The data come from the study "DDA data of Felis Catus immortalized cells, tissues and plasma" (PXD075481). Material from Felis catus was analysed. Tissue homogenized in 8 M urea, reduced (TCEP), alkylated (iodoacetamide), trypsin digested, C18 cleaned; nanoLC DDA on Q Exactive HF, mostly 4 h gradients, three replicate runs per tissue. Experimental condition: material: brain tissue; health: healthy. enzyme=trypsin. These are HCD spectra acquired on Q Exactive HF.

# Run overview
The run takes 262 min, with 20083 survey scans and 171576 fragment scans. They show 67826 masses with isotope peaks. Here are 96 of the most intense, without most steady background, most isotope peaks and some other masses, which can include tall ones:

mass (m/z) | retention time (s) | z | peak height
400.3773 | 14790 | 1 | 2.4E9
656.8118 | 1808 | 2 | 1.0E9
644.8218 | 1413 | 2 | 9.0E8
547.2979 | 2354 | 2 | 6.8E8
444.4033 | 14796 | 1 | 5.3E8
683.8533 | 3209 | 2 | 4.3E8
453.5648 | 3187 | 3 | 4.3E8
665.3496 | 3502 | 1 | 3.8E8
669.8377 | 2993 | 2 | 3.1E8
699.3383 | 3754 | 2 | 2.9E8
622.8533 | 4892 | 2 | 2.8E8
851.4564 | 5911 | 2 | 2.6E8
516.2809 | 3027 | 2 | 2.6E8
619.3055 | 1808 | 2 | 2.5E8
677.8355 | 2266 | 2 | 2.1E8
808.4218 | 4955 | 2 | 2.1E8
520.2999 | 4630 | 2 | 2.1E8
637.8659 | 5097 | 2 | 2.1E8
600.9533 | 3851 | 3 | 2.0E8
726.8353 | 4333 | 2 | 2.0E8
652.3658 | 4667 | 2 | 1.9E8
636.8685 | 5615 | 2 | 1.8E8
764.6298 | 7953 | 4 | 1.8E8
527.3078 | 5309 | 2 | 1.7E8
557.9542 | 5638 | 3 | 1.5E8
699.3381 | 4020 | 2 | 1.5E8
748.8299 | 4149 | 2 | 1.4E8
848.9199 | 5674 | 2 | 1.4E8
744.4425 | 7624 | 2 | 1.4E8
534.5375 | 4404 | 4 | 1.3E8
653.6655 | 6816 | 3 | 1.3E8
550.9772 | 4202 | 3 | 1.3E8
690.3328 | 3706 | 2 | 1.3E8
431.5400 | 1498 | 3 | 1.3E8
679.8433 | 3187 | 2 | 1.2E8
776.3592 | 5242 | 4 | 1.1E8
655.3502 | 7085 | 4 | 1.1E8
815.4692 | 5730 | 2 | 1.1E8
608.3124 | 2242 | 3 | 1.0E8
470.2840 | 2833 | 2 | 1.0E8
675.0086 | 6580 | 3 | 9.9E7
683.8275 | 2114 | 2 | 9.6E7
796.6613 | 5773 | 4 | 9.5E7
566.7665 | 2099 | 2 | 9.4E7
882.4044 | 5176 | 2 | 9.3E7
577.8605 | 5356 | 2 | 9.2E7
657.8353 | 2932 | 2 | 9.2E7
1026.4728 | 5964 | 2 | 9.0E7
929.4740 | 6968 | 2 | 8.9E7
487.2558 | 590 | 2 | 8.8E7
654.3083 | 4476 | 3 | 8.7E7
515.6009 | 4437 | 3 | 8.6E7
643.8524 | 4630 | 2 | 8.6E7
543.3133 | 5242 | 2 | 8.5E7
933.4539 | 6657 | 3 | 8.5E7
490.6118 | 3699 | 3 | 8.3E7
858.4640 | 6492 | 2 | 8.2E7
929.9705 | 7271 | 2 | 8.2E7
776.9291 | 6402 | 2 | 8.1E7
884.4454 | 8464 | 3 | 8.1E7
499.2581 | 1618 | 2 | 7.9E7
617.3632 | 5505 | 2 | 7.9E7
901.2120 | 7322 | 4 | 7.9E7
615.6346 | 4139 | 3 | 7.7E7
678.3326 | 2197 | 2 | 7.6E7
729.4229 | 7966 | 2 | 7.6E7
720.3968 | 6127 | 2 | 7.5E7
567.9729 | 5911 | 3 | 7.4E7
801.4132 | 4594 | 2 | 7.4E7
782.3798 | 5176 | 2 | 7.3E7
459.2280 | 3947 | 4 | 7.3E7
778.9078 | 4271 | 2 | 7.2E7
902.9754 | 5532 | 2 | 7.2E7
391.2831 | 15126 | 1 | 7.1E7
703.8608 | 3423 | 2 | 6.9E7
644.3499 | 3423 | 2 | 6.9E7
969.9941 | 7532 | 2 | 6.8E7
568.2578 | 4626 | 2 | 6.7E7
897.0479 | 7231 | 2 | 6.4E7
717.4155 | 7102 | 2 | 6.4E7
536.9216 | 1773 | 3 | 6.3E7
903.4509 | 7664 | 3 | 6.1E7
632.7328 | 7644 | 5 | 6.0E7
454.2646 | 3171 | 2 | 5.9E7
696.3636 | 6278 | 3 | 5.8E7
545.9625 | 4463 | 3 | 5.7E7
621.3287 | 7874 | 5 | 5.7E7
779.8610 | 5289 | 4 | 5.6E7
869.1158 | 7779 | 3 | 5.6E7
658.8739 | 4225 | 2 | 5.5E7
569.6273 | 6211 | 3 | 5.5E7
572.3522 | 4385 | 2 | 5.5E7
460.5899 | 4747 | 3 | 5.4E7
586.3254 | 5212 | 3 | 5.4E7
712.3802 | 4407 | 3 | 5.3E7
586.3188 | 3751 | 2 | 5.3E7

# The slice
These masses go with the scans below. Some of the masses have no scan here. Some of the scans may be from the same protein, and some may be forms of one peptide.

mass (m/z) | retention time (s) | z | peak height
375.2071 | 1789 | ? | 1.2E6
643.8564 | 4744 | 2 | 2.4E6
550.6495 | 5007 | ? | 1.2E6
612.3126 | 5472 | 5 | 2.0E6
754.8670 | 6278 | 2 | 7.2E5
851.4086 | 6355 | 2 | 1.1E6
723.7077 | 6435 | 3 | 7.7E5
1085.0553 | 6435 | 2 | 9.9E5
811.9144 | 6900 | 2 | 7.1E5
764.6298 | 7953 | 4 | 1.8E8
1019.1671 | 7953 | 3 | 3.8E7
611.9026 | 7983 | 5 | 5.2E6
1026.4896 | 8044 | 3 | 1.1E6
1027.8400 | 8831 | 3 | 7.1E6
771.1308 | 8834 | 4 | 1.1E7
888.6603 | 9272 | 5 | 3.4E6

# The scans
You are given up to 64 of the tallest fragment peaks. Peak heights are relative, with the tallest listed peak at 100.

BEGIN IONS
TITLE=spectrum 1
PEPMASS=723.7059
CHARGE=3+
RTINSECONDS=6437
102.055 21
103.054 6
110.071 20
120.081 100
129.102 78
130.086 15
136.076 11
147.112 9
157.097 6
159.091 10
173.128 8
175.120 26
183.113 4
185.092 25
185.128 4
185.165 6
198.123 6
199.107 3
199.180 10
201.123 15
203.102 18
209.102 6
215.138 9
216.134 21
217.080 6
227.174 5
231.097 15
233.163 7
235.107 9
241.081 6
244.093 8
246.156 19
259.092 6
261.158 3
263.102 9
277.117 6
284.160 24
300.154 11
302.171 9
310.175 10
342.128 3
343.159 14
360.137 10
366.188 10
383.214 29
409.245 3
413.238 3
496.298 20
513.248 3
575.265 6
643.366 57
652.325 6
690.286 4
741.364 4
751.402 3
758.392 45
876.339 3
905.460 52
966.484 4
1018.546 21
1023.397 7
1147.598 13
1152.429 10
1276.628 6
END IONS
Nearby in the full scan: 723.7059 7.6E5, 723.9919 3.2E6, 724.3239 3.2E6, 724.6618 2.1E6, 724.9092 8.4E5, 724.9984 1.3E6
Ion assignments:
147.112,y1
310.175,y2
409.245,y3
652.325,y5
751.402,y6
966.484,y8
203.102,b2
302.171,b3
129.102,y1-H2O
130.086,y1-NH3
185.092,b2-H2O
284.160,b3-H2O
300.154,int LAD
343.159,int DIN
413.238,int LLAD
102.055,Imm-E
120.081,Imm-F
136.076,Imm-Y
Match: TTVLLADINDFNTVNEVYK 90%
Protein: 2-iminobutanoate/2-iminopropanoate deaminase (A0ABI7YKF6)

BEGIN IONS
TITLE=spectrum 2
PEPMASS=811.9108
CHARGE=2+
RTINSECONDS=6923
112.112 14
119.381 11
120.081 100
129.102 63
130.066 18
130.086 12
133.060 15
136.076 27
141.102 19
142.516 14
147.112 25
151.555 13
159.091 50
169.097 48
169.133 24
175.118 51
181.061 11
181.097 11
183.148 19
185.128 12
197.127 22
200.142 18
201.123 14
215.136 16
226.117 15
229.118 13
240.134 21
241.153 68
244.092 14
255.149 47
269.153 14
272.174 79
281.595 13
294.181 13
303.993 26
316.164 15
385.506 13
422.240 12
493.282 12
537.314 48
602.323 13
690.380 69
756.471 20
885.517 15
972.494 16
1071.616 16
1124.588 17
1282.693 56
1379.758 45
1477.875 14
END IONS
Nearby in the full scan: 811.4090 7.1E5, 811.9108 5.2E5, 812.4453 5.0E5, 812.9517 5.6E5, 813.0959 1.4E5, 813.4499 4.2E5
Ion assignments:
175.118,y1
756.471,y7
885.517,y8
1071.616,y10
1282.693,y12
1379.758,y13
690.380,y13 2+
244.092,b2
Match: DQPPNSVEGLLNALR 65%
Protein: CYFIP related Rac1 interactor B (CYRIB, A0ABI7WMQ5), if the peptide is right

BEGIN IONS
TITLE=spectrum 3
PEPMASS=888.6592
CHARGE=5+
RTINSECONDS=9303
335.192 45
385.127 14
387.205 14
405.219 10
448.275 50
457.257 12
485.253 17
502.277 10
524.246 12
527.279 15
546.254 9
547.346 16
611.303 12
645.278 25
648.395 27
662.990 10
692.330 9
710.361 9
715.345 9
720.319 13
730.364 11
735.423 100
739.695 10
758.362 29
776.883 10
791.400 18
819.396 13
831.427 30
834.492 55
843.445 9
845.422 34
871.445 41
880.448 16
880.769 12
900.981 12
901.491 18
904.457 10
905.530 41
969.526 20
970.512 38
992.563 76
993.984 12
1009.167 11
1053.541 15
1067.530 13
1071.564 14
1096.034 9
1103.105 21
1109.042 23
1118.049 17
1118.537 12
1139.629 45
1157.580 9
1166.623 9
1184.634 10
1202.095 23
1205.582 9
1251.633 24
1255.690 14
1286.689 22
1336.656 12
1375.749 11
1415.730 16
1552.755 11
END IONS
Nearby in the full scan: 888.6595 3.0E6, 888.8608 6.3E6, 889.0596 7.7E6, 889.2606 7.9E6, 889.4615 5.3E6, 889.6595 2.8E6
Ion assignments:
335.192,y3
448.275,y4
547.346,y5
648.395,y6
735.423,y7
834.492,y8
905.530,y9
992.563,y10
1139.629,y11
1286.689,y12
900.981,y17 2+
969.526,y18 2+
1103.105,y21 2+
1375.749,y26 2+
485.253,b4
645.278,b5
758.362,b6
871.445,b7
970.512,b8
1071.564,b9
1184.634,b10
1255.690,b11
1415.730,b12
1552.755,b13
776.883,b13 2+
845.422,b14 2+
993.984,b17 2+
662.990,b17 3+
1067.530,b18 2+
1118.049,b19 2+
1202.095,b21 2+
1251.633,b22 2+
880.448,b23 3+
1009.167,b27 3+
1053.541,b9-H2O
527.279,b9-H2O 2+
1166.623,b10-H2O
1109.042,b19-H2O 2+
1157.580,b20-H2O 2+
457.257,a4
385.127,int SHC(+57.02)
387.205,int C(+57.02)LL
546.254,int PAEFT
901.491,y17 2+ isotope
Match: FLSHC(+57.02)LLVTLAC(+57.02)HHPAEFTPAVHASLDKFFSAVSTVLTSK 99%
Protein: Hemoglobin subunit alpha (HBA, P07405) (or a close relative)

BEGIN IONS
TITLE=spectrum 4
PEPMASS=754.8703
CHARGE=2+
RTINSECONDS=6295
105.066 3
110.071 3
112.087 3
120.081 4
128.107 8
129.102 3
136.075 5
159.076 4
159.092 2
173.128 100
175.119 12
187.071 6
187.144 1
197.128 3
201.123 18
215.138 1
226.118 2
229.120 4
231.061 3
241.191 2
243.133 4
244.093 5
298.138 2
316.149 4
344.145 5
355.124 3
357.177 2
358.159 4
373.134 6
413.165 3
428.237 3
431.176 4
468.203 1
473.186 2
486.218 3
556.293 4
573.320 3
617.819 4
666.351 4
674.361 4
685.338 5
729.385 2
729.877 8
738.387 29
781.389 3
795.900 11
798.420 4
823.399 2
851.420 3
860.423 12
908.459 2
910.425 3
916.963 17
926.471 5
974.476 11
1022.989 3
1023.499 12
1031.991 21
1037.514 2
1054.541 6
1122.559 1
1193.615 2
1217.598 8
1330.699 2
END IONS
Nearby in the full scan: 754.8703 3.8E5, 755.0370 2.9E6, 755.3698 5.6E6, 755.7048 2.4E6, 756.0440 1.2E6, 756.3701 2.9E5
Ion assignments:
175.119,y1
666.351,y5
781.389,y6
910.425,y7
1193.615,y10
187.071,b2
373.134,b4
486.218,b5
355.124,b4-H2O
468.203,b5-H2O
159.076,a2
112.087,Imm-R-NH3
136.075,Imm-Y
Match: DAEGILEDLQSYR 90%
Protein: CYFIP related Rac1 interactor B (CYRIB, A0ABI7WMQ5)

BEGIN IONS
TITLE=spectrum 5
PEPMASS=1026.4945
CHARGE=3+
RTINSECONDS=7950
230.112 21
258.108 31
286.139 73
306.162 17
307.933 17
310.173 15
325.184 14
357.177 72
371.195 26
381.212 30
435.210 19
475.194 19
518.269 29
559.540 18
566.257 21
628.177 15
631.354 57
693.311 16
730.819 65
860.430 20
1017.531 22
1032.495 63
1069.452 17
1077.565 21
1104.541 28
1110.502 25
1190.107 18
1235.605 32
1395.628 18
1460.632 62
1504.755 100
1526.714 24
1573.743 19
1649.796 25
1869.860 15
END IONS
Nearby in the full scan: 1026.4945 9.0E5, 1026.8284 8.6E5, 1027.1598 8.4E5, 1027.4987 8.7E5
Ion assignments:
310.173,y2
381.212,y3
518.269,y4
631.354,y5
1017.531,y9
1235.605,y11
1504.755,y14
1869.860,y17
286.139,b3
357.177,b4
1077.565,b11
1460.632,b14
730.819,b14 2+
1573.743,b15
230.112,int TQ
258.108,int ADA
Match: VADALTQAVAHMDDLPTAMSALSDLHAYK with a sodium ion in place of a proton (+21.982 Da) (unlocalised) 40%
Protein: Hemoglobin subunit alpha (HBA, P07405) (or a close relative), if the peptide is right

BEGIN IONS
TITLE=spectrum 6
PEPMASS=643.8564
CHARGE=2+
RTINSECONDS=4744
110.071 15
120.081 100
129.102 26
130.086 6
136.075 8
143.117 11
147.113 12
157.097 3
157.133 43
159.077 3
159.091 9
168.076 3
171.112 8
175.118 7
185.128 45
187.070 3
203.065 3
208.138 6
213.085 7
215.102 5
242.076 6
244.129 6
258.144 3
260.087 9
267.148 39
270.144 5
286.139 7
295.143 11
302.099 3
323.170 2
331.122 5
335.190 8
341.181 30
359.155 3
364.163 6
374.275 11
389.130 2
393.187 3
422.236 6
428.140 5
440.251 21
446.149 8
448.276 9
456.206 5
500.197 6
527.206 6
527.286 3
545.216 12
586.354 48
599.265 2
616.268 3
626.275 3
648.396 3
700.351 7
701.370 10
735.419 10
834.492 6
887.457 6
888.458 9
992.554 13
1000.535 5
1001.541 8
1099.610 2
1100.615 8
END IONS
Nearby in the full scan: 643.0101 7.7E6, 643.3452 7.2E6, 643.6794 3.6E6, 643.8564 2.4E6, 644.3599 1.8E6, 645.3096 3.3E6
Compared with scan 3, the neutral mass is about 3152.56 Da lighter. Shared peaks include scan 3's y3, y4, y6, y7, y8 and y10.
Ion assignments:
147.113,y1
335.190,y3
448.276,y4
648.396,y6
735.419,y7
834.492,y8
992.554,y10
295.143,b2
129.102,y1-H2O
130.086,y1-NH3
364.163,b3-H2O
267.148,a2
258.144,int SAV
120.081,Imm-F
Match: FFSAVSTVLTSK 99%
Protein: Hemoglobin subunit alpha (HBA, P07405) (or a close relative)
Likely interfering peptide: IAVGSDADVVIWDPDKVK [z=3] - b2 185.128, y3 374.275, y5 586.354, y7 887.457, y9 1099.610

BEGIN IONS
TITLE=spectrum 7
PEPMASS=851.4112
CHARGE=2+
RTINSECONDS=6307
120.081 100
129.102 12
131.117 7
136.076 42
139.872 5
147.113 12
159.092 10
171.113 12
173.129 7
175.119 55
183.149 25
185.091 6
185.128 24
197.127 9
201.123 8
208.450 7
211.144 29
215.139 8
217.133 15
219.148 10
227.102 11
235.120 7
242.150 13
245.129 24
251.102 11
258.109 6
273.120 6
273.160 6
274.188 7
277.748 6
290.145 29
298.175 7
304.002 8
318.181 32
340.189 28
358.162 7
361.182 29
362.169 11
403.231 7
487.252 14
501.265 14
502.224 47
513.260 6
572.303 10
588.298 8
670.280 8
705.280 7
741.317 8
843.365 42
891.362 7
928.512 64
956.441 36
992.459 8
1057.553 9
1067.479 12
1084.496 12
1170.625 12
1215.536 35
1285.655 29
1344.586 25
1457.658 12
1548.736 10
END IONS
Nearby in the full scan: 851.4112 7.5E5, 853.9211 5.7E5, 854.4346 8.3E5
Ion assignments:
175.119,y1
290.145,y2
361.182,y3
843.365,y7
956.441,y8
1084.496,y9
1215.536,y10
1344.586,y11
1457.658,y12
245.129,b2
487.252,b4
273.120,y2-NH3
1067.479,y9-NH3
217.133,a2
183.149,int PL-CO
211.144,int PL
242.150,int QI
120.081,Imm-F
136.076,Imm-Y
Match: FPLEMQIYGFDADR 99%
Protein: protein-tyrosine-phosphatase (PTPRZ1, A0ABI7W2L8)

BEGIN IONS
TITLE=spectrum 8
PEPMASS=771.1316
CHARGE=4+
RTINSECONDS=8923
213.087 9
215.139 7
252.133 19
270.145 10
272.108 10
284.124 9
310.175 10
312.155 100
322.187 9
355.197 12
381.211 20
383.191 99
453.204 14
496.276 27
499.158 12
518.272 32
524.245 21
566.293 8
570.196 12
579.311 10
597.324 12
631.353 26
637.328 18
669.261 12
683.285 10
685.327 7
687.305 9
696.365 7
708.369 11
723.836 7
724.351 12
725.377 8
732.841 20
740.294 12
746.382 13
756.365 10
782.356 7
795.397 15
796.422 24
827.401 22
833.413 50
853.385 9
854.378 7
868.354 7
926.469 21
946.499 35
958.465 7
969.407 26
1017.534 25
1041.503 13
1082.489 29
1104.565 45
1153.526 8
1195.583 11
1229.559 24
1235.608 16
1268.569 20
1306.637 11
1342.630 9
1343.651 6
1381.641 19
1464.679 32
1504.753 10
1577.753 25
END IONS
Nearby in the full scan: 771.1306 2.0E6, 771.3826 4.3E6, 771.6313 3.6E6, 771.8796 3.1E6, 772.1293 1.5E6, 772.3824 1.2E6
Ion assignments:
310.175,y2
381.211,y3
518.272,y4
631.353,y5
746.382,y6
833.413,y7
946.499,y8
1017.534,y9
1104.565,y10
1235.608,y11
1306.637,y12
1504.753,y14
312.155,b3
383.191,b4
496.276,b5
597.324,b6
725.377,b7
796.422,b8
1464.679,b14
732.841,b14 2+
1577.753,b15
579.311,b6-H2O
723.836,b14-H2O 2+
1342.630,b26-NH3 2+
355.197,a4
215.139,int LT
252.133,int PTA-H2O
270.145,int PTA
322.187,int LHA
499.158,int HMDD
Match: (+26.02)-VADALTQAVAHMDDLPTAMSALSDLHAYK 90%
Protein: Hemoglobin subunit alpha (HBA, P07405) (or a close relative)

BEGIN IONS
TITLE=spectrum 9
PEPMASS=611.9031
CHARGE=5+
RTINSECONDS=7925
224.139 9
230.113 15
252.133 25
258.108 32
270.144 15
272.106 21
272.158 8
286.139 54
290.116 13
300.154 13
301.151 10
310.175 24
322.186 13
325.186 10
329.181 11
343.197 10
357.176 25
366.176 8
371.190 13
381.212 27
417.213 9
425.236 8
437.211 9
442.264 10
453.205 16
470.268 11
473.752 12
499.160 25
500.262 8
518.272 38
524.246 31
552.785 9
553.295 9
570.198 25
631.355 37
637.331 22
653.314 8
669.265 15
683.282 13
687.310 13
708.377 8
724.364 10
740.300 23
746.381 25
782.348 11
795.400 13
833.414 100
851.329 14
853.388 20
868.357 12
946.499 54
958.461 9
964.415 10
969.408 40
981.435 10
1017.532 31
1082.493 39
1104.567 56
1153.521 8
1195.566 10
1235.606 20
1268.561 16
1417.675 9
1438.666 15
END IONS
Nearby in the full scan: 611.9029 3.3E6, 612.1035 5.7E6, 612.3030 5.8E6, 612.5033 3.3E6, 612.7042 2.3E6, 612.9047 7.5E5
Relative to scan 8, this peptide measures about 26.02 Da lighter. Shared peaks include scan 8's y4, y5, y6, y7, y8, y9, y10 and y11. Moved by the same mass: scan 8's b3 to 286.139, b4 to 357.176, b14 to 1438.666.
Ion assignments:
310.175,y2
381.212,y3
518.272,y4
631.355,y5
746.381,y6
833.414,y7
417.213,y7 2+
946.499,y8
473.752,y8 2+
1017.532,y9
1104.567,y10
552.785,y10 2+
1235.606,y11
286.139,b3
357.176,b4
1438.666,b14
500.262,y9-H2O 2+
553.295,b6-H2O
653.314,b13-H2O 2+
329.181,a4
230.113,int TQ
252.133,int PTA-H2O
258.108,int ADA
270.144,int PTA
272.106,int AMS-H2O
272.158,int SAL
290.116,int AMS
300.154,int DAL
301.151,int TQA
322.186,int LHA
325.186,int LTQ-H2O
343.197,int LTQ
366.176,int DLH
371.190,int ADAL
437.211,int DLHA
453.205,int SDLH
499.160,int HMDD
Match: VADALTQAVAHMDDLPTAMSALSDLHAYK 99%
Protein: Hemoglobin subunit alpha (HBA, P07405) (or a close relative)

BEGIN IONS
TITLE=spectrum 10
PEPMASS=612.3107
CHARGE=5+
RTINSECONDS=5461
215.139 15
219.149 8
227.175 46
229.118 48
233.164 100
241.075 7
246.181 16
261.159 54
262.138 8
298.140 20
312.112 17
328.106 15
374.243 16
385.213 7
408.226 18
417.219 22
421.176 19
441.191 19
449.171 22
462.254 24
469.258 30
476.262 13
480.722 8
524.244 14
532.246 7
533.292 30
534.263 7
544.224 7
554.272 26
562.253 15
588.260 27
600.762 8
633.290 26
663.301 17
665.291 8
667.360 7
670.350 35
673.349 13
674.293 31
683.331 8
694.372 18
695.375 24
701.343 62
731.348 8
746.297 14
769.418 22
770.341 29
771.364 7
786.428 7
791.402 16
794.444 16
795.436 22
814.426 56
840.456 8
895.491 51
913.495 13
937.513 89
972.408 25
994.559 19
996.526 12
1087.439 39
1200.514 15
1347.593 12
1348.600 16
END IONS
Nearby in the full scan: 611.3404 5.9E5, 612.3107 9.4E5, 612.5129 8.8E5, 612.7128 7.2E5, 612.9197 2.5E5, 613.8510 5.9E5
Ion assignments:
262.138,y2
462.254,y4
533.292,y5
670.350,y6
769.418,y7
385.213,y7 2+
840.456,y8
937.513,y9
469.258,y9 2+
261.159,b2
588.260,b5
701.343,b6
814.426,b7
913.495,b8
683.331,b6-H2O
895.491,b8-H2O
996.526,b9-H2O
233.164,a2
673.349,a6
786.428,a7
215.139,int TL
227.175,int LL
229.118,int LD
241.075,int HC
298.140,int PAE
312.112,int ACH
328.106,int SHC
441.191,int LSHC
449.171,int ACHH
476.262,int PAVHA
Match: FLSHCLLVTLACHHPAEFTPAVHASLDK 90%
Protein: Hemoglobin subunit alpha (HBA, P07405) (or a close relative)

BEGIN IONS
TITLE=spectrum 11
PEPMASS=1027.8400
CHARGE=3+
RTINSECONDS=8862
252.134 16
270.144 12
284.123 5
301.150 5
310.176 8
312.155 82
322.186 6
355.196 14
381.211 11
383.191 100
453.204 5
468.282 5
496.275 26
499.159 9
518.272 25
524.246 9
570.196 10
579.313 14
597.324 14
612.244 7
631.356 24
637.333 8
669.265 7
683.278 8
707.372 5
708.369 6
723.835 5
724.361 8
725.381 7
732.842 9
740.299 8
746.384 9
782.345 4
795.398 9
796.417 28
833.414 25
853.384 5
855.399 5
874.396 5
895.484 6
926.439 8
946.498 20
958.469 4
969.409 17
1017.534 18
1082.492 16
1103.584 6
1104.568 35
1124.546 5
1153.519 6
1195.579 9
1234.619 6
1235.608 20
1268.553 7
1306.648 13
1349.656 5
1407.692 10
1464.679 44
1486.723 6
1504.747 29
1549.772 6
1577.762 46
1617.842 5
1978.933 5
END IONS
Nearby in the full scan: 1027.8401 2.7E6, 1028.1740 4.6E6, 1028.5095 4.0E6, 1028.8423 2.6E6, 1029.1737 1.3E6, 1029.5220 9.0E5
Same neutral mass as scan 8, at another charge. Shared peaks include that scan's y6, y7, y8, y9, y10, y11, y12 and y14.
Ion assignments:
310.176,y2
381.211,y3
518.272,y4
631.356,y5
746.384,y6
833.414,y7
946.498,y8
1017.534,y9
1104.568,y10
1235.608,y11
1306.648,y12
1407.692,y13
1504.747,y14
1617.842,y15
1978.933,y18
312.155,b3
383.191,b4
496.275,b5
597.324,b6
725.381,b7
796.417,b8
895.484,b9
1103.584,b11
1234.619,b12
1349.656,b13
1464.679,b14
732.842,b14 2+
1577.762,b15
1486.723,y14-H2O
579.313,b6-H2O
707.372,b7-H2O
723.835,b14-H2O 2+
355.196,a4
468.282,a5
1549.772,a15
252.134,int PTA-H2O
270.144,int PTA
301.150,int TQA
322.186,int LHA
499.159,int HMDD
Match: (+26.02)-VADALTQAVAHMDDLPTAMSALSDLHAYK 90%
Protein: Hemoglobin subunit alpha (HBA, P07405) (or a close relative)

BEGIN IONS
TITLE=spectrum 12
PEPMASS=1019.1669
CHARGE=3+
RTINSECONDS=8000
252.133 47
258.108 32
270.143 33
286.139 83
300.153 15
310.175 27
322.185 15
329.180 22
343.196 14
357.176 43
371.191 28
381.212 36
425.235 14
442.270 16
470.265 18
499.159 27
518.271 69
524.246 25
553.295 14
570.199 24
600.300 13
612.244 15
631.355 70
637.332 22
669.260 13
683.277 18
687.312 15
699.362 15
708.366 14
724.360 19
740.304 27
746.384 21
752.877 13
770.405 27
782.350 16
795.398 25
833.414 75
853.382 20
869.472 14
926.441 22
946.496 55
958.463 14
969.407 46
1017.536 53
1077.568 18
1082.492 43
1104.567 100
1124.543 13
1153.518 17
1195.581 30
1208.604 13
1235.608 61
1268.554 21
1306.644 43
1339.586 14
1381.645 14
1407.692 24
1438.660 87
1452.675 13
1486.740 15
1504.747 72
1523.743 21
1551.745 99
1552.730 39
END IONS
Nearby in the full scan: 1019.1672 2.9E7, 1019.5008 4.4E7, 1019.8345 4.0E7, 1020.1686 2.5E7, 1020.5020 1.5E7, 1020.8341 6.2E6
The same neutral mass as scan 9, at another charge. The peaks in common include that scan's y4, y5, y6, y7, y8, y9, y10 and y11.
Ion assignments:
310.175,y2
381.212,y3
518.271,y4
631.355,y5
746.384,y6
833.414,y7
946.496,y8
1017.536,y9
1104.567,y10
1235.608,y11
1306.644,y12
1407.692,y13
1504.747,y14
752.877,y14 2+
286.139,b3
357.176,b4
470.265,b5
699.362,b7
770.405,b8
869.472,b9
1077.568,b11
1208.604,b12
1438.660,b14
1551.745,b15
1486.740,y14-H2O
553.295,b6-H2O
329.180,a4
1523.743,a15
252.133,int PTA-H2O
258.108,int ADA
270.143,int PTA
300.153,int DAL
322.185,int LHA
343.196,int LTQ
371.191,int ADAL
499.159,int HMDD
Match: VADALTQAVAHMDDLPTAMSALSDLHAYK 99%
Protein: Hemoglobin subunit alpha (HBA, P07405) (or a close relative)

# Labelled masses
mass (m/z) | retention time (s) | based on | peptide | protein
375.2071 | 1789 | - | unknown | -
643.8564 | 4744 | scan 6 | FFSAVSTVLTSK | HBA (or a close relative)
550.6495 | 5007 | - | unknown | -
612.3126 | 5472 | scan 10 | FLSHCLLVTLACHHPAEFTPAVHASLDK | HBA (or a close relative)
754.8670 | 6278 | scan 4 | DAEGILEDLQSYR | CYRIB
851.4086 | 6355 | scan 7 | FPLEMQIYGFDADR | PTPRZ1
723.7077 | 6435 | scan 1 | TTVLLADINDFNTVNEVYK | 2-iminobutanoate/2-iminopropanoate deaminase (A0ABI7YKF6)
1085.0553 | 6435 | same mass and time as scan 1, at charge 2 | TTVLLADINDFNTVNEVYK | 2-iminobutanoate/2-iminopropanoate deaminase (A0ABI7YKF6)
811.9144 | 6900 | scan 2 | DQPPNSVEGLLNALR (uncertain) | CYRIB, if the peptide is right
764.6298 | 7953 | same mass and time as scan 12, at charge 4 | VADALTQAVAHMDDLPTAMSALSDLHAYK | HBA (or a close relative)
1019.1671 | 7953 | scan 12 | VADALTQAVAHMDDLPTAMSALSDLHAYK | HBA (or a close relative)
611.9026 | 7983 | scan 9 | VADALTQAVAHMDDLPTAMSALSDLHAYK | HBA (or a close relative)
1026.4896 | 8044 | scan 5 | VADALTQAVAHMDDLPTAMSALSDLHAYK plus a sodium ion in place of a proton (+21.982 Da), site not determined (only a guess) | HBA (or a close relative), if the peptide is right
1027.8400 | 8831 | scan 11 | (+26.02)-VADALTQAVAHMDDLPTAMSALSDLHAYK | HBA (or a close relative)
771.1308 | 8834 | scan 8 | (+26.02)-VADALTQAVAHMDDLPTAMSALSDLHAYK | HBA (or a close relative)
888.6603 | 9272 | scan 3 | FLSHC(+57.02)LLVTLAC(+57.02)HHPAEFTPAVHASLDKFFSAVSTVLTSK | HBA (or a close relative)

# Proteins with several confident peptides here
- Scans 3, 6, 8, 9, 10, 11 and 12: 4 peptides of Hemoglobin subunit alpha (HBA, P07405). These scans cover residues 62-90 and 100-139 of its 141 residues. Scan 5 may belong here too.